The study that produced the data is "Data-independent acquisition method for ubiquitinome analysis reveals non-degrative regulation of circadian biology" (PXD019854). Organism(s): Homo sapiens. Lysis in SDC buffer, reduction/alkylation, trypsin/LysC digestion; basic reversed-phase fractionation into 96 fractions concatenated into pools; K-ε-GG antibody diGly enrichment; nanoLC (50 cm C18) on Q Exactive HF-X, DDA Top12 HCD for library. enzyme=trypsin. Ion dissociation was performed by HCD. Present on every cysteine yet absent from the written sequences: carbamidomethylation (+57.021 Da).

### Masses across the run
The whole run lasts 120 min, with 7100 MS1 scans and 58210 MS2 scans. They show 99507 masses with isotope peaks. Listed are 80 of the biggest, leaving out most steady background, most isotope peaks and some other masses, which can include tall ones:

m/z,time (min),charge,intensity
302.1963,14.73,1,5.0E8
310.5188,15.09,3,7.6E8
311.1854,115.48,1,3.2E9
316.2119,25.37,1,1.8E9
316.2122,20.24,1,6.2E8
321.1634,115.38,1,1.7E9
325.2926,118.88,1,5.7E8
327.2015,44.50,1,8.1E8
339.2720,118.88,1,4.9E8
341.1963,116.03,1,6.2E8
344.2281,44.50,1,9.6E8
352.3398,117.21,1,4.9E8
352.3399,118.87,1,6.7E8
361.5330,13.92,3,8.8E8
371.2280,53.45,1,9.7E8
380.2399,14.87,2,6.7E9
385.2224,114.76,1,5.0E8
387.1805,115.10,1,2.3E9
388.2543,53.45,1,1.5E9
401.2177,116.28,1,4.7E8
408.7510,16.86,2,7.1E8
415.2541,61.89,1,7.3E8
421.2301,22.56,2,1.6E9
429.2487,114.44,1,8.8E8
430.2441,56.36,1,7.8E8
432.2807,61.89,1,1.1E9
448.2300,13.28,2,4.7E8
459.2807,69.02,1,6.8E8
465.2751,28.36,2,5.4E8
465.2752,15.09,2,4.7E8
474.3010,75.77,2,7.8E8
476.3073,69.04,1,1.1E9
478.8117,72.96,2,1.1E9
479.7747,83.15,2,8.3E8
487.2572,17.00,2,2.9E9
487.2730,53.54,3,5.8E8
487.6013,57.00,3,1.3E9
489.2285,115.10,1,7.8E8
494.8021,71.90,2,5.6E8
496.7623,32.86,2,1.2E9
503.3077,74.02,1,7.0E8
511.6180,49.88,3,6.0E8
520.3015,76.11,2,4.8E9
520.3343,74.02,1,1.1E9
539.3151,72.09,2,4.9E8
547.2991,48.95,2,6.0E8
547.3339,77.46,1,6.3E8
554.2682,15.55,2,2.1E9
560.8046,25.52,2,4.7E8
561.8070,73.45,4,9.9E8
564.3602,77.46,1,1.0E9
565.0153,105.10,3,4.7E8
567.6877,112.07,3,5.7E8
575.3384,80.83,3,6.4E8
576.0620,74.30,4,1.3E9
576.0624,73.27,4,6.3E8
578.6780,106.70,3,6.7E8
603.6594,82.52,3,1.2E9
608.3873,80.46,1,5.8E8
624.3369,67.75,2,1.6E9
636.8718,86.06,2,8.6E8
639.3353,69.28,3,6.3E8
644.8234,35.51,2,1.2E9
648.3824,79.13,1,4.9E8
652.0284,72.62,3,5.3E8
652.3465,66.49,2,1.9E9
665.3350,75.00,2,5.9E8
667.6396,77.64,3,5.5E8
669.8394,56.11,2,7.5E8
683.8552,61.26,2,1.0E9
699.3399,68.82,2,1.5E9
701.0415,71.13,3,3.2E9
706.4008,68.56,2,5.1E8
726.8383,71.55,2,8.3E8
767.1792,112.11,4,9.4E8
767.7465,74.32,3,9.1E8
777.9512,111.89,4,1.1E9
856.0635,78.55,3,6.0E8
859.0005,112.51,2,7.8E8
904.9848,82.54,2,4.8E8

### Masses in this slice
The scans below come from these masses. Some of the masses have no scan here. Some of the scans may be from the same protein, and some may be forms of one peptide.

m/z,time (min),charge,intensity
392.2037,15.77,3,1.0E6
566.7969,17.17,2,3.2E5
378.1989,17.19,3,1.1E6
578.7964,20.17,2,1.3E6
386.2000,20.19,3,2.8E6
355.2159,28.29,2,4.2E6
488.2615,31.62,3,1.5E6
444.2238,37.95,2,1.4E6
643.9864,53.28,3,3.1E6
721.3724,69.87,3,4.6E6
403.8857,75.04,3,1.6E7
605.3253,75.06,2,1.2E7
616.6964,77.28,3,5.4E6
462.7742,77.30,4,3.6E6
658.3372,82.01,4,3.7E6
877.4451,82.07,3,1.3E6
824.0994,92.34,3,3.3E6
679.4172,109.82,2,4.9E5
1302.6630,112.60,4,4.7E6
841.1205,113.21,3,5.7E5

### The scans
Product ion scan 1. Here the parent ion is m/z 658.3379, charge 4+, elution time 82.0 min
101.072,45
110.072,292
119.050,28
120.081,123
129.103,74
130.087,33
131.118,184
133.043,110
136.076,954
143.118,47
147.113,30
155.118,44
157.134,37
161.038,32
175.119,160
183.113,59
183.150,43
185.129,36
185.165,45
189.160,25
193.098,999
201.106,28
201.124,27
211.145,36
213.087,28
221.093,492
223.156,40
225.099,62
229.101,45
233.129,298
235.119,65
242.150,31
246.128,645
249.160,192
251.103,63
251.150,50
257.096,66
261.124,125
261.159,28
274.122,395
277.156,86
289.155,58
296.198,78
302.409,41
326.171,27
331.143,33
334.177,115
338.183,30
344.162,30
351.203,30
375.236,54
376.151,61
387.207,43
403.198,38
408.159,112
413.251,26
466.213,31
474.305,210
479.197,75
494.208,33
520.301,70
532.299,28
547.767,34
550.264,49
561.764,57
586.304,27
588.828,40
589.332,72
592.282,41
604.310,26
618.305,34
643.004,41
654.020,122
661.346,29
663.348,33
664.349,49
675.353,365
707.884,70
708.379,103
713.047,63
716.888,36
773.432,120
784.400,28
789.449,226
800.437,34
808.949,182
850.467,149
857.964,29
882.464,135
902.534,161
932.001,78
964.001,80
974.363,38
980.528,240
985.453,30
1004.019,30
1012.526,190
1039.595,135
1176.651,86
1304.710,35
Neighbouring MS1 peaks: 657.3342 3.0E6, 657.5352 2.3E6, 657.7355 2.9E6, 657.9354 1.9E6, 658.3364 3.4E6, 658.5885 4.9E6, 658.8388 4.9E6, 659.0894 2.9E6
Interpreted peaks: imm. Q (101.072); imm. H (110.072); imm. C(cam) (133.043); imm. Y (136.076); internal AL-CO (157.134); y1+ (175.119); internal LS-H2O (183.113); internal LP-CO (183.150); internal AL (185.129); a2+ (193.098); internal LS (201.124); internal LP (211.145); b2+ (221.093); internal HL-CO (223.156); internal PY-CO (233.129); internal LQ (242.150); internal LC-CO (246.128); internal YL-CO (249.160); internal HL (251.150); internal PY (261.124); internal LC (274.122); internal YL (277.156); b3+ (334.177); y3+ (375.236); internal LCL (387.207); internal PYM[Oxidation] (408.159); a4+ (466.213); y4+ (474.305); internal PYM[Oxidation]A (479.197); b4+ (494.208); y9++ (520.301); y10++ (588.828); y5+ (589.332); internal PYM[Oxidation]AL (592.282); y16+++ (643.004); y17+++ (675.353); y12-H2O++ (707.884); y12-NH3++ (708.379); y18+++ (713.047); y12++ (716.888); y13++ (773.432); y7+ (789.449); y14-NH3++ (800.437); y14++ (808.949); y15-CH4SO++ (850.467); y15++ (882.464); y8+ (902.534); y16-CH4SO++ (932.001); y16++ (964.001); y17-CH4SO++ (980.528); y17-NH3++ (1004.019); y17++ (1012.526); y9+ (1039.595); y10+ (1176.651); y11+ (1304.710)
Possible identities:
* GYLCLPYM[Oxidation]ALQQHHLLSDVTVR, 99%
From: Late secretory pathway protein AVL9 homolog (AVL9, Q8NBF6)

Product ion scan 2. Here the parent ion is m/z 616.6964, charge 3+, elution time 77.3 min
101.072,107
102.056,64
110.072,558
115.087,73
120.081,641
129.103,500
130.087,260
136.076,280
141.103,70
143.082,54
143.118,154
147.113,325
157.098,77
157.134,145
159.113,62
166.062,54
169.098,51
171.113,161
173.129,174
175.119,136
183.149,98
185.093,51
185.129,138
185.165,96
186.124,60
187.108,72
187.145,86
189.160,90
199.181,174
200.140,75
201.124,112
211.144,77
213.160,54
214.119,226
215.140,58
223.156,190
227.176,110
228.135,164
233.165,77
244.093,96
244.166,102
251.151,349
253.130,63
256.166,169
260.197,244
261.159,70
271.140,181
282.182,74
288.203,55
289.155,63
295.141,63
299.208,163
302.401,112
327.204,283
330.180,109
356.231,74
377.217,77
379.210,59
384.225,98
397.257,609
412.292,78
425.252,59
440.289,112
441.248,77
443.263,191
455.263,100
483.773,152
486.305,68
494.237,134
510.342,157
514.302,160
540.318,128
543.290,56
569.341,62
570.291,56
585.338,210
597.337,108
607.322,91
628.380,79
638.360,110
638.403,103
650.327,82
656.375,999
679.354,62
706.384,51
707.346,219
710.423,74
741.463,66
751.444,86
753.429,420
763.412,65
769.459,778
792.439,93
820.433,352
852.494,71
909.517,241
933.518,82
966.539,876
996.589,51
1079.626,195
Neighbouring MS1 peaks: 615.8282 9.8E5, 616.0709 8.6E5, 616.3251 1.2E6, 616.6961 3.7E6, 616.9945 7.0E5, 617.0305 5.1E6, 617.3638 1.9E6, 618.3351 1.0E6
Interpreted peaks: imm. Q (101.072); imm. H (110.072); internal AA-CO (115.087); y1-H2O+ (129.103); y1-NH3+ (130.087); internal AA (143.082); internal LG-CO (143.118); y1+ (147.113); internal GV (157.098); internal LA-CO (157.134); internal LG (171.113); internal LA (185.129); internal IL-CO (199.181); internal AAA (214.119); internal IH-CO (223.156); internal IL (227.176); internal LGG (228.135); internal DQ (244.093); internal IH (251.151); internal LAA (256.166); y2+ (260.197); internal LAAA (327.204); b2+ (330.180); internal K[GG]L (356.231); y6++ (377.217); internal QIH (379.210); y3+ (397.257); b3-H2O+ (425.252); b3+ (443.263); y8++ (455.263); y9++ (483.773); a4+ (486.305); internal DQIH (494.237); y4+ (510.342); b4+ (514.302); y10++ (540.318); b5+ (585.338); b12-NH3++ (597.337); a6+ (628.380); b6-H2O+ (638.360); y5+ (638.403); b6+ (656.375); a7+ (741.463); b7-H2O+ (751.444); y6+ (753.429); b7+ (769.459); y7+ (852.494); y8+ (909.517); y9+ (966.539); b10+ (996.589); y10+ (1079.626)
Possible identities:
* SK[GG]LAAAILGGVDQIHIK, 99%
From: rRNA 2'-O-methyltransferase fibrillarin (FBL, P22087) (or a close relative)

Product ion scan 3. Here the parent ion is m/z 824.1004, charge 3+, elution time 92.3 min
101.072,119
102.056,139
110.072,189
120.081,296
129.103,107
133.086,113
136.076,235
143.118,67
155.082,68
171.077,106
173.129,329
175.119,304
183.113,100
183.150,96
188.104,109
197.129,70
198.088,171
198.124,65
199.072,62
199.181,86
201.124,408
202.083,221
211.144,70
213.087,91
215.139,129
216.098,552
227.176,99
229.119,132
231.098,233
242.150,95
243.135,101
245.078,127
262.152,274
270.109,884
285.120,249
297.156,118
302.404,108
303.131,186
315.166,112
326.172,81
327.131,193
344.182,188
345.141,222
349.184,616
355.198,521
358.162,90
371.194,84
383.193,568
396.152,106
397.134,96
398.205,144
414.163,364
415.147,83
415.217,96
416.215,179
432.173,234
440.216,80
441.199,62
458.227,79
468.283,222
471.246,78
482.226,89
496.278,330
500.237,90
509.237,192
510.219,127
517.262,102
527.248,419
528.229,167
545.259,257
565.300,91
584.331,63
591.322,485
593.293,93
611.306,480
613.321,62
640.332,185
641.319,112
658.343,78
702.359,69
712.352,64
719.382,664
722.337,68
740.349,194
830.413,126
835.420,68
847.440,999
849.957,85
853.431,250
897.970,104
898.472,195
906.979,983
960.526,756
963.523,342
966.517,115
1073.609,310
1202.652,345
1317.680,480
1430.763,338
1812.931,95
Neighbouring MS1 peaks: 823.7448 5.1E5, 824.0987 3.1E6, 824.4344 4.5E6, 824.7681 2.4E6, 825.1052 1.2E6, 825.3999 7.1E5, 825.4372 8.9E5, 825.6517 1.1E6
Interpreted peaks: imm. Q (101.072); imm. E (102.056); internal PG (155.082); a2+ (173.129); y1+ (175.119); b2-H2O+ (183.113); internal LP-CO (183.150); internal NT-CO (188.104); internal NT-H2O (198.088); internal IL-CO (199.181); b2+ (201.124); internal SN (202.083); internal LP (211.144); internal TE-H2O (213.087); internal EL-CO (215.139); internal NT (216.098); internal IL (227.176); internal DI (229.119); internal TE (231.098); internal LQ (242.150); internal EL (243.135); internal DE (245.078); y2+ (262.152); internal PGD (270.109); internal SNT-H2O (285.120); b3-H2O+ (297.156); internal SNT (303.131); b3+ (315.166); internal TEL-H2O (326.172); internal NTE-H2O (327.131); internal TEL (344.182); internal NTE (345.141); y3+ (349.184); internal LDE (358.162); internal LPGD (383.193); b4-H2O+ (398.205); y6-H2O++ (415.217); b4+ (416.215); internal SNTE (432.173); internal NTEL (458.227); internal ILDE (471.246); internal PGDIL (496.278); a5+ (517.262); b5-H2O+ (527.248); b5-NH3+ (528.229); b5+ (545.259); y4+ (591.322); internal PGDILD (611.306); b6-H2O+ (640.332); b6-NH3+ (641.319); b6+ (658.343); y5-NH3+ (702.359); y5+ (719.382); y6-NH3+ (830.413); y6+ (847.440); y15-H2O++ (897.970); y15-NH3++ (898.472); y15++ (906.979); y7+ (960.526); y16++ (963.523); y8+ (1073.609); y9+ (1202.652); y10+ (1317.680); y11+ (1430.763)
Possible identities:
* ISNTELPGDILDELLQQK[GG]SSR, 99%
From: Katanin-interacting protein (KATNIP, O60303)

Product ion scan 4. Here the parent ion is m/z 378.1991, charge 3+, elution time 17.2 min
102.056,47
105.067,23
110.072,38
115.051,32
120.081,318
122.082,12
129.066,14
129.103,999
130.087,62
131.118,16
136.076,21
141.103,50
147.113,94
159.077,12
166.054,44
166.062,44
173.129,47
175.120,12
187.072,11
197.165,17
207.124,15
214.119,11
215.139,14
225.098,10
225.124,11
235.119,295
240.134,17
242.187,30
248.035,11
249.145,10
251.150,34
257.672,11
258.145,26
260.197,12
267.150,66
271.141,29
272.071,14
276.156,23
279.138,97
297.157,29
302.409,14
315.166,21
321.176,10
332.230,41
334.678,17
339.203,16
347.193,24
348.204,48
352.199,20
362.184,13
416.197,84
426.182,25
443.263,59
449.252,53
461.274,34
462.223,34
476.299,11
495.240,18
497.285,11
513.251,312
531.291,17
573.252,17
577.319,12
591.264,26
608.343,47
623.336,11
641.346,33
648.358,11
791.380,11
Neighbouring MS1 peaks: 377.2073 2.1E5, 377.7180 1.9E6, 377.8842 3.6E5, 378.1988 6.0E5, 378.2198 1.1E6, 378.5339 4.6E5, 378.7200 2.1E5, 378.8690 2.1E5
Interpreted peaks: imm. E (102.056); y1-H2O+ (129.103); y1-NH3+ (130.087); y1+ (147.113); y2-H2O+ (258.145); y2+ (276.156); y3+ (347.193); y4+ (462.223); y5-H2O+ (573.252); y5+ (591.264); y7+ (791.380)
Possible identities:
* VK[GG]SLEDAEK, 90%
From: Intraflagellar transport protein 46 homolog (IFT46, Q9NQC8)

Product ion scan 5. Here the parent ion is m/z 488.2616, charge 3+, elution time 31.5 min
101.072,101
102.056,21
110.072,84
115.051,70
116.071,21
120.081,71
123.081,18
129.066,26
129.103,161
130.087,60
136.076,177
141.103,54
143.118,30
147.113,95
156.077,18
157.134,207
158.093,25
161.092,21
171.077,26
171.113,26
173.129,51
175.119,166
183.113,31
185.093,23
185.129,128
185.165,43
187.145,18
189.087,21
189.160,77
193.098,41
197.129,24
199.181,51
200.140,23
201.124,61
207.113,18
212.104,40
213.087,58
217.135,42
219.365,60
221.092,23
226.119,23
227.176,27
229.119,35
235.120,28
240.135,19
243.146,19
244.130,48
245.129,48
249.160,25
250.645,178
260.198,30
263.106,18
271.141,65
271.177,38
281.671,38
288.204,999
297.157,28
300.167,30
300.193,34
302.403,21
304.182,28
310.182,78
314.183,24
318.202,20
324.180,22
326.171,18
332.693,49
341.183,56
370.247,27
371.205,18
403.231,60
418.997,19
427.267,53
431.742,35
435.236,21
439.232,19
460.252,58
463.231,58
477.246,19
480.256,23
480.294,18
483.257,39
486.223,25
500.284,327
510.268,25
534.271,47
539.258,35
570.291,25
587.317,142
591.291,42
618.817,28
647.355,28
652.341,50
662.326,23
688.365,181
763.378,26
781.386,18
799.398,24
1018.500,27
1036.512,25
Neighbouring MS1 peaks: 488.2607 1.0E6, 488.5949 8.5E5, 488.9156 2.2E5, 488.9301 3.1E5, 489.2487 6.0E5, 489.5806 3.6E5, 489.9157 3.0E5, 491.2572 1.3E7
Interpreted peaks: imm. Q (101.072); imm. Y (136.076); a2+ (157.134); y1-NH3+ (158.093); internal TS-CO (161.092); internal TS-H2O (171.077); y1+ (175.119); internal SP (185.093); b2+ (185.129); internal TS (189.087); internal GY-CO (193.098); internal DL-CO (201.124); internal PD (213.087); internal GY (221.092); internal DL (229.119); y4++ (250.645); y2-NH3+ (271.177); y2+ (288.204); internal K[GG]G (300.167); internal AK[GG] (314.183); b5++ (324.180); internal PDL (326.171); internal AK[GG]G (371.205); y3+ (403.231); b3+ (427.267); internal K[GG]GY (463.231); y4-NH3+ (483.257); y4+ (500.284); internal AK[GG]GY (534.271); y5-NH3+ (570.291); y5+ (587.317); internal K[GG]GYQ (591.291); b5+ (647.355); y6+ (688.365); y7-NH3+ (799.398); y9-H2O+ (1018.500); y9+ (1036.512)
Possible identities:
* IAK[GG]GYQTSPDLR, 99%
From: Dedicator of cytokinesis protein 7 (DOCK7, Q96N67)

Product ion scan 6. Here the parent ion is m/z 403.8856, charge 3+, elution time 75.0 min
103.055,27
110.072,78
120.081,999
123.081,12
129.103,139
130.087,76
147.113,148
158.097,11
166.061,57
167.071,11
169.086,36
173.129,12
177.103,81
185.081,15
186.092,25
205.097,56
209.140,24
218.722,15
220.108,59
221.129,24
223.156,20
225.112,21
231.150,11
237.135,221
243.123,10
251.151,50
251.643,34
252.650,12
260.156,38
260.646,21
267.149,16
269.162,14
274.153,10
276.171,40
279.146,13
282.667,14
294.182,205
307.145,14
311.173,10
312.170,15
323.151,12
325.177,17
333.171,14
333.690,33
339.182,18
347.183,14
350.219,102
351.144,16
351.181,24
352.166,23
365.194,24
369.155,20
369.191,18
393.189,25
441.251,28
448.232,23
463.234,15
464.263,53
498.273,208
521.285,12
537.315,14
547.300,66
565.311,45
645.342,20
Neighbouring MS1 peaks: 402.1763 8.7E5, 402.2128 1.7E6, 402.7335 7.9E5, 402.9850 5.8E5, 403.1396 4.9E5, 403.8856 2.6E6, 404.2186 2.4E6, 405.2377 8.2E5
Interpreted peaks: imm. H (110.072); imm. F (120.081); y1-H2O+ (129.103); y1-NH3+ (130.087); y1+ (147.113); internal FG-CO (177.103); internal FG (205.097); a2+ (209.140); y3++ (221.129); internal HL-CO (223.156); b2+ (237.135); internal HL (251.151); b5-H2O++ (274.153); y2-H2O+ (276.171); y2+ (294.182); y8+++ (325.177); b3+ (350.219); internal FGF (352.166); internal HLN (365.194); y3+ (441.251); b4+ (464.263); y4+ (498.273); a5+ (537.315); b5-H2O+ (547.300); b5+ (565.311); y5+ (645.342)
Possible identities:
* VHLNTFGFFK, 99%
From: Protein GPR107 (GPR107, Q5VW38)

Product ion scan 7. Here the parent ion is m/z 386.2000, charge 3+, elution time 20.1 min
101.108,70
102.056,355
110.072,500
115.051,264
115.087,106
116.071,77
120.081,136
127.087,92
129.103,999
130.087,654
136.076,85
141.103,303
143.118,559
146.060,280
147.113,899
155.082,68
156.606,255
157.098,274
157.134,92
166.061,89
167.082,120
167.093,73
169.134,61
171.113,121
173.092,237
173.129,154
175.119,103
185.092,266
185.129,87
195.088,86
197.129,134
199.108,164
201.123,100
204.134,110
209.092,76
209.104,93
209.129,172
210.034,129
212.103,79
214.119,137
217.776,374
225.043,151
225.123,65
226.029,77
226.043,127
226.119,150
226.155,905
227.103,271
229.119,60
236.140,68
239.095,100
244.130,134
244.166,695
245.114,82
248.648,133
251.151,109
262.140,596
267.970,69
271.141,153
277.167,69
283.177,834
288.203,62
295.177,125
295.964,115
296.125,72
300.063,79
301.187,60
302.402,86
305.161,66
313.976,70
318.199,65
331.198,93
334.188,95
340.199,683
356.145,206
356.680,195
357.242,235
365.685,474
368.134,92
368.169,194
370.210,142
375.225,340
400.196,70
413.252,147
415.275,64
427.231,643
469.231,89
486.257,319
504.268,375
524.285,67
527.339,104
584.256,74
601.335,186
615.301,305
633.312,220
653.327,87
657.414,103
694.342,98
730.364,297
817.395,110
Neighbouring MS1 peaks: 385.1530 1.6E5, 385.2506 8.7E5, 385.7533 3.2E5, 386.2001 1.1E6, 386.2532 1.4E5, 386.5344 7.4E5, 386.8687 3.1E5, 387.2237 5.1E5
Interpreted peaks: imm. K (101.108); imm. E (102.056); y1-H2O+ (129.103); y1-NH3+ (130.087); y1+ (147.113); b3++ (214.119); y2-H2O+ (244.130); y2-NH3+ (245.114); y2+ (262.140); b2+ (340.199); internal PEE (356.145); y6-H2O++ (356.680); y6++ (365.685); y3+ (375.225); y7-H2O++ (400.196); b3+ (427.231); internal PEEL (469.231); y4-H2O+ (486.257); y4+ (504.268); b4+ (524.285); internal PEELD (584.256); y5-H2O+ (615.301); y5+ (633.312); b5+ (653.327); y6+ (730.364); y7+ (817.395)
Possible identities:
* K[GG]PSPEELDK, 99%
From: Ubiquitin-associated domain-containing protein 1 (UBAC1, Q9BSL1)

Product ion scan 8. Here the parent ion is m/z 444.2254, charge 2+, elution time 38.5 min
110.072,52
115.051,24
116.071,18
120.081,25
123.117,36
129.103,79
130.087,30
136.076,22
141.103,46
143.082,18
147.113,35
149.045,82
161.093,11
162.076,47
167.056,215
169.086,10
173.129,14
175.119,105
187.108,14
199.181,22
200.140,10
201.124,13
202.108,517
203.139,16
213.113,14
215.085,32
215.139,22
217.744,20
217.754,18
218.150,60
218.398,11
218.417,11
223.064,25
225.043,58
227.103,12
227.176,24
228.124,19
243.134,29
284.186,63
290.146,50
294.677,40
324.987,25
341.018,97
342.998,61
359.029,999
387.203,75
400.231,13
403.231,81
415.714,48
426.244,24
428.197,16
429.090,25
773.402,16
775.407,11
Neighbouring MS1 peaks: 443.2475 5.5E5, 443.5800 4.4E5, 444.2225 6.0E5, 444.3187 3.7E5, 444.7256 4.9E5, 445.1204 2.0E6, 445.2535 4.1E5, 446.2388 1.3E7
Interpreted peaks: -
Possible identities: none found

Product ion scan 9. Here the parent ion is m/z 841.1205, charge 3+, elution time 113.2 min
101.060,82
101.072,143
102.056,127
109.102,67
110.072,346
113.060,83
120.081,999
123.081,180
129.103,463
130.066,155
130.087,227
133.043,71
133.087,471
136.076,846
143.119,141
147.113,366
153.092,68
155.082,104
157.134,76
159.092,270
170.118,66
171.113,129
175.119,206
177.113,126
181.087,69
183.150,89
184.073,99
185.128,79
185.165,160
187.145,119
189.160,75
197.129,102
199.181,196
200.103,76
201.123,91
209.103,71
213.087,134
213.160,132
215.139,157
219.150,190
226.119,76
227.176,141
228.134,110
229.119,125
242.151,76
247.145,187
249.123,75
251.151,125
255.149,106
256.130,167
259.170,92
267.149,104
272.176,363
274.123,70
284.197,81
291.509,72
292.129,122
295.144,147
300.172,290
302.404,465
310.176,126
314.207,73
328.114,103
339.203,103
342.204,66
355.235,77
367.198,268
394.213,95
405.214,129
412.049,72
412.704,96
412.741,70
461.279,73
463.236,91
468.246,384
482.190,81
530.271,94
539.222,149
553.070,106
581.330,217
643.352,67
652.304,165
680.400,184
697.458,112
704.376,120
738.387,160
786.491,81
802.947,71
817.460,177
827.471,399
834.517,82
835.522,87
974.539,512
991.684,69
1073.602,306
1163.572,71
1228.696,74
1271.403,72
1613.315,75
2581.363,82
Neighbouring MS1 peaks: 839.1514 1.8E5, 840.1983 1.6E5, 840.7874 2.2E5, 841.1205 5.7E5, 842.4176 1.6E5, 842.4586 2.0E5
Interpreted peaks: imm. Q (101.072); imm. E (102.056); imm. F (120.081); y1-H2O+ (129.103); y1-NH3+ (130.087); imm. Y (136.076); y1+ (147.113); imm. W (159.092); a2+ (272.176); b2+ (300.172); y2+ (310.176); internal TLV (314.207); internal LLD (342.204); internal QLL (355.235); y3+ (367.198); internal VFF (394.213); internal LYQ (405.214); internal TLVF (461.279); b3+ (463.236); y4+ (468.246); y5+ (581.330); y6+ (680.400); b5+ (704.376); b6+ (817.460); y7+ (827.471); y8+ (974.539); y9+ (1073.602)
Possible identities:
* WLYQLLDETATLVFFVLTGYK picked at isotope +1, 99%
From: Protein GPR107 (GPR107, Q5VW38)

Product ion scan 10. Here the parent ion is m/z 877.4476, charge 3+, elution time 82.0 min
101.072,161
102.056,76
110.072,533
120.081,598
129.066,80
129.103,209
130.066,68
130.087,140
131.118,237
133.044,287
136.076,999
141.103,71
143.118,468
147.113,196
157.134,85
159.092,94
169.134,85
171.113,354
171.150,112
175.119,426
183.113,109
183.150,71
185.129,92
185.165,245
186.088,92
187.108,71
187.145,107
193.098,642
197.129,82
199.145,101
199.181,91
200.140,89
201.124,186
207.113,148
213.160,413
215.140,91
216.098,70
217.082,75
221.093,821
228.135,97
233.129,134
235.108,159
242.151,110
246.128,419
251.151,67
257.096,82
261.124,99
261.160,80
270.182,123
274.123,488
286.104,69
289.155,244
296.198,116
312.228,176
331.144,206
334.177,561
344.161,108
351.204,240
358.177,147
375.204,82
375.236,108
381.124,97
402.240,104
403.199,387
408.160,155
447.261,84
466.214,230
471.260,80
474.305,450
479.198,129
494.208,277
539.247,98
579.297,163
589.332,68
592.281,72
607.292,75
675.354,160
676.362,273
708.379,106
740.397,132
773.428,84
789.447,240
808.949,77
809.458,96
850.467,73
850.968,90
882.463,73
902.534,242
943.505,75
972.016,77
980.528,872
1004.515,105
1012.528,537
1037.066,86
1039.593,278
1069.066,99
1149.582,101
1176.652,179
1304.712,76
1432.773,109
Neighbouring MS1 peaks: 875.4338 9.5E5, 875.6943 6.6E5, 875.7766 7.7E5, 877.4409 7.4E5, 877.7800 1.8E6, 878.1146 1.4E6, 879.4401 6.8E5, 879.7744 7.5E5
The same neutral mass as scan 1, in a different charge state and at about the same time. The peaks in common include scan 1's y8+, y9+, y10+, y11+, y13++, y14++, y15++ and y17++.
Interpreted peaks: imm. Q (101.072); imm. H (110.072); imm. C(cam) (133.044); imm. Y (136.076); y1+ (175.119); a2+ (193.098); b2+ (221.093); b3+ (334.177); y3+ (375.236); internal PYM[Oxidation] (408.160); a4+ (466.214); y4+ (474.305); internal PYM[Oxidation]A (479.198); b4+ (494.208); a5+ (579.297); y5+ (589.332); internal PYM[Oxidation]AL (592.281); b5+ (607.292); y6+ (676.362); y12-NH3++ (708.379); y13++ (773.428); y7+ (789.447); y14++ (808.949); y15-CH4SO++ (850.467); y15-CH4SO++ iso1 (850.968); y15++ (882.463); y8+ (902.534); y17-CH4SO++ (980.528); y17++ (1012.528); y18-CH4SO++ (1037.066); y9+ (1039.593); y18++ (1069.066); y10+ (1176.652); y11+ (1304.712); y12+ (1432.773)
Possible identities:
* GYLCLPYM[Oxidation]ALQQHHLLSDVTVR, 99%
From: Late secretory pathway protein AVL9 homolog (AVL9, Q8NBF6)

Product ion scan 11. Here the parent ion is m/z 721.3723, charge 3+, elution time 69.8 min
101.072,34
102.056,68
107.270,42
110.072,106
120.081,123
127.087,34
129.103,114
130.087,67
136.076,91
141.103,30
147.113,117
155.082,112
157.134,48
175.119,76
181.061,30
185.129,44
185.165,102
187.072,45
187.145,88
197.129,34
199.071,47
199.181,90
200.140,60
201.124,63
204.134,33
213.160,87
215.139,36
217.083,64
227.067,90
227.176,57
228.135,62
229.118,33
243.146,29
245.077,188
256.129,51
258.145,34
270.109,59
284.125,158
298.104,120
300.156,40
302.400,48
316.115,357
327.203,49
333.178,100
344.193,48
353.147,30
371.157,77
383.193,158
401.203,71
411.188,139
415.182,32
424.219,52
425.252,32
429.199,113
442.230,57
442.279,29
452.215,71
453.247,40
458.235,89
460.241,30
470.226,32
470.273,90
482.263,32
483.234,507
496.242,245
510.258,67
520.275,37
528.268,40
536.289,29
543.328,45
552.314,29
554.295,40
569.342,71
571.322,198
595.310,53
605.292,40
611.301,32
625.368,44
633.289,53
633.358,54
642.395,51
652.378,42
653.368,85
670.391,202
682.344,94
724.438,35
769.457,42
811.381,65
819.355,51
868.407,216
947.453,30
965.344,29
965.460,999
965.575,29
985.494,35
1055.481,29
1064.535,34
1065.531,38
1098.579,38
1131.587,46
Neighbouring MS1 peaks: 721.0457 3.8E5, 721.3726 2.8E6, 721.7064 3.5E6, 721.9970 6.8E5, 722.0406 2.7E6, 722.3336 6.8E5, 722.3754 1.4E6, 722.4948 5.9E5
Interpreted peaks: a1+ (102.056); internal PG-CO (127.087); y1-H2O+ (129.103); y1-NH3+ (130.087); imm. Y (136.076); y1+ (147.113); internal PG (155.082); internal AL-CO (157.134); internal AL (185.129); internal LV-CO (185.165); internal DA (187.072); internal VP (197.129); internal NL-CO (200.140); internal VT (201.124); internal LV (213.160); a2+ (217.083); b2-H2O+ (227.067); internal NL (228.135); b2+ (245.077); y2-H2O+ (258.145); internal PGE (284.125); b3-H2O+ (298.104); internal DAL (300.156); b3+ (316.115); internal NLV (327.203); y3+ (333.178); internal TK[GG] (344.193); internal PGES (371.157); internal VPGE (383.193); a4+ (401.203); b4-H2O+ (411.188); b4+ (429.199); internal TK[GG]N (458.235); internal PGESV (470.226); internal K[GG]NL (470.273); y9++ (483.234); y4+ (496.242); b5-H2O+ (510.258); b5+ (528.268); internal K[GG]NLV (569.342); internal TK[GG]NL (571.322); y5+ (595.310); b6-H2O+ (611.301); internal PGESVY (633.289); y6+ (682.344); y7+ (811.381); y8+ (868.407); y9-H2O+ (947.453); y9+ (965.460); b8+ (985.494); y10+ (1064.535); y10+ iso1 (1065.531); b9+ (1098.579)
Possible identities:
* EDALVTK[GG]NLVPGESVYGEK, 99%
From: rRNA 2'-O-methyltransferase fibrillarin (FBL, P22087)

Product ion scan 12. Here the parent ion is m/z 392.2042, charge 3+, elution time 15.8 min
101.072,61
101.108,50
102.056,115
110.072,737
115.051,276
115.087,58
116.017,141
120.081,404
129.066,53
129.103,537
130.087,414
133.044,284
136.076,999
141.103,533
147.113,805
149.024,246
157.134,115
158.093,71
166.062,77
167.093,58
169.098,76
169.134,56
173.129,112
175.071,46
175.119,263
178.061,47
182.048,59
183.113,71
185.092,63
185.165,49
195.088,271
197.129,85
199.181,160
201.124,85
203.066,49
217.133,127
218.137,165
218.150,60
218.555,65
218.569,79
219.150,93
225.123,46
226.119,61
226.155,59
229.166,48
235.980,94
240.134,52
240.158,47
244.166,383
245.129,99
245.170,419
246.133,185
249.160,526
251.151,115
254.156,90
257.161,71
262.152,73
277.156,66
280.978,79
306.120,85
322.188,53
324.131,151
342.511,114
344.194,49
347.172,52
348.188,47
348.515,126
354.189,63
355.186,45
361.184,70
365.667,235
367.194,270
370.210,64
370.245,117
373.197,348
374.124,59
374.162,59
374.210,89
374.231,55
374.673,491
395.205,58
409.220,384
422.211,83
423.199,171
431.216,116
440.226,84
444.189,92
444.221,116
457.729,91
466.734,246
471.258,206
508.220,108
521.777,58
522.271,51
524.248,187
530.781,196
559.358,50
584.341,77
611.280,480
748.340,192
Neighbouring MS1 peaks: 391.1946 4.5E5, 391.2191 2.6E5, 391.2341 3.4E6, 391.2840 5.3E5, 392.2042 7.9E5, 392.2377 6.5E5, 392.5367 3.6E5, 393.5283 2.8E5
Interpreted peaks: imm. H (110.072); imm. F (120.081); y1-NH3+ (158.093); y1+ (175.119); y2+ (262.152); internal AIH (322.188); y6-H2O++ (365.667); y6++ (374.673); y3+ (409.220); y7-H2O++ (422.211); y7++ (431.216); y8-H2O++ (457.729); y8++ (466.734); y4+ (524.248); y5+ (611.280); y6+ (748.340)
Possible identities:
* K[GG]AIHSDFSR, 99%
From: Katanin-interacting protein (KATNIP, O60303)

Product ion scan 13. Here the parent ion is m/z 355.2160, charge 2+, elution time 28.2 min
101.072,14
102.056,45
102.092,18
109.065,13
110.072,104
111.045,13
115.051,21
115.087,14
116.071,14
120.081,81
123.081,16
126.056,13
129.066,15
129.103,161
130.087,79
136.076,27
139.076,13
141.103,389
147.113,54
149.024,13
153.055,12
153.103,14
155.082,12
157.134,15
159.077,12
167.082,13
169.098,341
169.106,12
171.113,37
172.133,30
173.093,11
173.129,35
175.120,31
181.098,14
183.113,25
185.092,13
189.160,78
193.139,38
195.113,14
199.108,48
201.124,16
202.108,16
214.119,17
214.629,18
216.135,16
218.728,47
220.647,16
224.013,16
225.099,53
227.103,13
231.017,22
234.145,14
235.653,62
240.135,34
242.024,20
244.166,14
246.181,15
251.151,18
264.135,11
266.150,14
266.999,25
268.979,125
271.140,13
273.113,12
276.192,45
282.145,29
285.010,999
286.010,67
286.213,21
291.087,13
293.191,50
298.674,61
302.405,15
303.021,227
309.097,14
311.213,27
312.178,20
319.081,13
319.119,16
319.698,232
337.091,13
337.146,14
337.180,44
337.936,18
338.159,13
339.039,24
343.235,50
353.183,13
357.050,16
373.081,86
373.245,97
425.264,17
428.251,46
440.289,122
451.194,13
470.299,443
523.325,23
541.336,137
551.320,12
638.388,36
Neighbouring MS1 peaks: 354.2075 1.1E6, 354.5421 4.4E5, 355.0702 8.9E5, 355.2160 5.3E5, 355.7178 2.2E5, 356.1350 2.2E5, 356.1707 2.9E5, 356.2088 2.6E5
Interpreted peaks: y1-H2O+ (129.103); y1-NH3+ (130.087); a2+ (141.103); y1+ (147.113); b2+ (169.098); y2+ (244.166); internal PSP-H2O (264.135); internal PSP (282.145); y6++ (319.698); b4+ (353.183); y5-H2O+ (523.325); y5+ (541.336); y6+ (638.388)
Possible identities:
* APSPLPK, 50%
From: Ubiquitin-associated domain-containing protein 1 (UBAC1, Q9BSL1), if the peptide is right

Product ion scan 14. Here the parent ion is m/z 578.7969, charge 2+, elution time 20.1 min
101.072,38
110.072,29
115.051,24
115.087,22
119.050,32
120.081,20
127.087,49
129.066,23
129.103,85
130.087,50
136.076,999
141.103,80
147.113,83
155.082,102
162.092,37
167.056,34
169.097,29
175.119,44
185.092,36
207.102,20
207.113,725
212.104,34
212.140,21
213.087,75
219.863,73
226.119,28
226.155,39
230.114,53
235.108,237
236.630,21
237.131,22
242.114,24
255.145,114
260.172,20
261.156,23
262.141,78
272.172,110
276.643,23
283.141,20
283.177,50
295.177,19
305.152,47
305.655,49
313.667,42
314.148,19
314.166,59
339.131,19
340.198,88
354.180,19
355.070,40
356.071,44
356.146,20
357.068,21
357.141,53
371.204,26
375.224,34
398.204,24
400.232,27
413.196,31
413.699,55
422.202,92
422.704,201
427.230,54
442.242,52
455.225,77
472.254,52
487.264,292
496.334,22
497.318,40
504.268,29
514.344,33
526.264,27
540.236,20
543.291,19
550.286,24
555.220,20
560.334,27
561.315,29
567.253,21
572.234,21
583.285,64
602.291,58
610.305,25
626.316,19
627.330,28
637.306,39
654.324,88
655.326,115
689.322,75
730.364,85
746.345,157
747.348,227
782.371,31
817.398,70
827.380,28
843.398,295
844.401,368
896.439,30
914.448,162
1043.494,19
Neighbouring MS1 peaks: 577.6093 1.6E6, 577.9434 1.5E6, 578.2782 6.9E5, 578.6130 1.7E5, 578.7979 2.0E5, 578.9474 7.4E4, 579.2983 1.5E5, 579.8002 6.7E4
The same neutral mass as scan 7, in a different charge state and at about the same time. The peaks in common include scan 7's b2+, b3+, y1+, y2+, y3+, y4+, y6+ and y7+.
Interpreted peaks: y1-H2O+ (129.103); y1-NH3+ (130.087); y1+ (147.113); y2+ (262.141); b2+ (340.198); y3+ (375.224); b3+ (427.230); y4+ (504.268); y6+ (730.364); b6+ (782.371); y7+ (817.398); y8-H2O+ (896.439); y8+ (914.448)
Possible identities:
* K[GG]PSPEELDK, 90%
From: Ubiquitin-associated domain-containing protein 1 (UBAC1, Q9BSL1)

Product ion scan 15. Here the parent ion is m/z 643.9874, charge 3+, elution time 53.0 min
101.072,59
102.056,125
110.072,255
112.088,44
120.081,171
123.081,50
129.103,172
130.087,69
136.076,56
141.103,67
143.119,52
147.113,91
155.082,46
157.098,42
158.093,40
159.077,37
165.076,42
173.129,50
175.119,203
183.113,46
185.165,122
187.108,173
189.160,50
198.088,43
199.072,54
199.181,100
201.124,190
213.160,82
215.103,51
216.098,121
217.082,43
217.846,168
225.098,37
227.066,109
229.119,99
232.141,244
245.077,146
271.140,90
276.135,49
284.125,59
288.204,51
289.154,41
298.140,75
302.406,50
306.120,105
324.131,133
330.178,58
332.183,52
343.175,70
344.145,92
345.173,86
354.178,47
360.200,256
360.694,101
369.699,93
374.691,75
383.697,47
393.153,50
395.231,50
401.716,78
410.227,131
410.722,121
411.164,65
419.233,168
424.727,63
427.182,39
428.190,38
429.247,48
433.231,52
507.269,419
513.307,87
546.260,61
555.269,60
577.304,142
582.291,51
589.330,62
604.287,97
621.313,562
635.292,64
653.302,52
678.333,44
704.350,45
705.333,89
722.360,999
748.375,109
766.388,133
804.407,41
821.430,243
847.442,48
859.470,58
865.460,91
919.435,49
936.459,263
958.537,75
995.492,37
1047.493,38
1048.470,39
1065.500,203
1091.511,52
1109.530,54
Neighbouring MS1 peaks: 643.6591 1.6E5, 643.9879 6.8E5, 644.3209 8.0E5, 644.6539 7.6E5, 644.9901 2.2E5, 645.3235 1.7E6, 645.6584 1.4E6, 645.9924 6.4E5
Interpreted peaks: imm. Q (101.072); a1+ (102.056); imm. H (110.072); imm. R-NH3 (112.088); imm. F (120.081); y1-NH3+ (158.093); a2+ (159.077); internal VT-CO (173.129); y1+ (175.119); internal VT-H2O (183.113); internal LV-CO (185.165); internal DV-CO (187.108); internal TN-H2O (198.088); internal VT (201.124); internal LV (213.160); internal DV (215.103); internal TN (216.098); internal ED-CO (217.082); internal HS (225.098); internal ED-H2O (227.066); internal VE (229.119); y2+ (232.141); internal ED (245.077); internal FQ (276.135); b3-H2O+ (306.120); b3+ (324.131); internal SK[GG] (330.178); y3-NH3+ (343.175); internal VED (344.145); y3+ (360.200); b6-H2O++ (374.691); b6++ (383.697); b4-H2O+ (393.153); b4+ (411.164); b7++ (433.231); y4+ (507.269); b9-H2O++ (546.260); b9++ (555.269); y5-NH3+ (604.287); y5+ (621.313); b5-H2O+ (635.292); b5+ (653.302); y6-H2O+ (704.350); y6-NH3+ (705.333); y6+ (722.360); b6-H2O+ (748.375); b6+ (766.388); y7-NH3+ (804.407); y7+ (821.430); b7-H2O+ (847.442); b7+ (865.460); y8-NH3+ (919.435); y8+ (936.459); y9-H2O+ (1047.493); y9-NH3+ (1048.470); y9+ (1065.500); b9-H2O+ (1091.511); b9+ (1109.530)
Possible identities:
* EGHSK[GG]LVEDVTNFQGR, 99%
From: Rho guanine nucleotide exchange factor 28 (ARHGEF28, Q8N1W1)

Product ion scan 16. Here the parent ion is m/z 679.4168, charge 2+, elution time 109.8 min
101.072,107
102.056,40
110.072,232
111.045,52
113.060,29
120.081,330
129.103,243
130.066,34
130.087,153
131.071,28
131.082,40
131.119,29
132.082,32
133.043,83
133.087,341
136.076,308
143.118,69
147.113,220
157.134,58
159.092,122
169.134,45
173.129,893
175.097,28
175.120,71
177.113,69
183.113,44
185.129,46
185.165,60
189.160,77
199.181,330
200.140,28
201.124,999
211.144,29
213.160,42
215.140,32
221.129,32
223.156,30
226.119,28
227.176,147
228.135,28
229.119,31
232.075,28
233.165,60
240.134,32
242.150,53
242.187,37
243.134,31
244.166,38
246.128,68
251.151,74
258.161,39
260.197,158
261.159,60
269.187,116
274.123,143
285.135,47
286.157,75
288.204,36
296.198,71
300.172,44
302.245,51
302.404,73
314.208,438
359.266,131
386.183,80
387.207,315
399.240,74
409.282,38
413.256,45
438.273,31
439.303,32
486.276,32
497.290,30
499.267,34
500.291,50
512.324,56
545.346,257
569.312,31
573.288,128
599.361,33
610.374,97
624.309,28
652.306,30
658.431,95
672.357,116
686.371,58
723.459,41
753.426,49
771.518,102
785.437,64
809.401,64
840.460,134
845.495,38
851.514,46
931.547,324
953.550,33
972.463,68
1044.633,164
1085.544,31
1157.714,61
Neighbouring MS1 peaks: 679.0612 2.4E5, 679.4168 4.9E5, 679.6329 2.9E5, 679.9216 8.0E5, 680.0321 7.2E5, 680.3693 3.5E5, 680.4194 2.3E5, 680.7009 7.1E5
Interpreted peaks: y1-H2O+ (129.103); y1-NH3+ (130.087); imm. C(cam) (133.043); y1+ (147.113); imm. W (159.092); a2+ (173.129); b2-H2O+ (183.113); internal VL-CO (185.165); internal LL-CO (199.181); b2+ (201.124); internal VL (213.160); internal LL (227.176); y2-H2O+ (242.187); internal IC-CO (246.128); internal WV-CO (258.161); y2+ (260.197); internal IC (274.123); internal WV (286.157); b3-H2O+ (296.198); internal LW (300.172); b3+ (314.208); y3+ (359.266); internal LIC (387.207); internal LWV (399.240); b4-H2O+ (409.282); internal LLW (413.256); internal LLIC (500.291); internal LLWV (512.324); y4+ (545.346); b5-H2O+ (569.312); internal CLLW (573.288); y5+ (658.431); y6+ (771.518); y7+ (931.547); y8+ (1044.633); y9+ (1157.714)
Possible identities:
* SLLICLLWVLK, 99%
From: Dedicator of cytokinesis protein 7 (DOCK7, Q96N67)

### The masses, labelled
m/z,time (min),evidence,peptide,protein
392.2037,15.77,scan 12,K[GG]AIHSDFSR,KATNIP
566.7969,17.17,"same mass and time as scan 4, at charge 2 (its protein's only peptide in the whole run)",VK[GG]SLEDAEK,IFT46 (rests on one peptide)
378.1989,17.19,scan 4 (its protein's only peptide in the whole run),VK[GG]SLEDAEK,IFT46 (rests on one peptide)
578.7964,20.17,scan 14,K[GG]PSPEELDK,UBAC1
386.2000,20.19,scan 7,K[GG]PSPEELDK,UBAC1
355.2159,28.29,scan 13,APSPLPK (uncertain),"UBAC1, if the peptide is right"
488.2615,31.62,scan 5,IAK[GG]GYQTSPDLR,DOCK7
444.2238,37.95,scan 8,no label,-
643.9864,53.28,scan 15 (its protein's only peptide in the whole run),EGHSK[GG]LVEDVTNFQGR,ARHGEF28 (rests on one peptide)
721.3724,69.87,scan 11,EDALVTK[GG]NLVPGESVYGEK,FBL
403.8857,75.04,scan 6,VHLNTFGFFK,GPR107
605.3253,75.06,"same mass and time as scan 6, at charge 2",VHLNTFGFFK,GPR107
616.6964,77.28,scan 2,SK[GG]LAAAILGGVDQIHIK,FBL (or a close relative)
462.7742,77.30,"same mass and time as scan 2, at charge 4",SK[GG]LAAAILGGVDQIHIK,FBL (or a close relative)
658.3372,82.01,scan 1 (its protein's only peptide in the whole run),GYLCLPYM[Oxidation]ALQQHHLLSDVTVR,AVL9 (rests on one peptide)
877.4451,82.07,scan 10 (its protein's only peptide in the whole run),GYLCLPYM[Oxidation]ALQQHHLLSDVTVR,AVL9 (rests on one peptide)
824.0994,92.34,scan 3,ISNTELPGDILDELLQQK[GG]SSR,KATNIP
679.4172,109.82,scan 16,SLLICLLWVLK,DOCK7
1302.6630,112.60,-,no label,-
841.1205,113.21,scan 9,WLYQLLDETATLVFFVLTGYK picked at isotope +1,GPR107

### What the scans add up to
- Scans 2 and 11: 2 peptides of rRNA 2'-O-methyltransferase fibrillarin (FBL, P22087). These scans cover residues 103-121 and 142-158 of its 321 residues. 1 of the peptides could also come from a close relative.
- Scans 3 and 12: 2 peptides of Katanin-interacting protein (KATNIP, O60303). These scans cover residues 86-94 and 914-934 of its 1618 residues.
- Scans 5 and 16: 2 peptides of Dedicator of cytokinesis protein 7 (DOCK7, Q96N67). These scans cover residues 1327-1337 and 1676-1687 of its 2140 residues.
- Scans 6 and 9: 2 peptides of Protein GPR107 (GPR107, Q5VW38). These scans cover residues 54-63 and 525-545 of its 600 residues.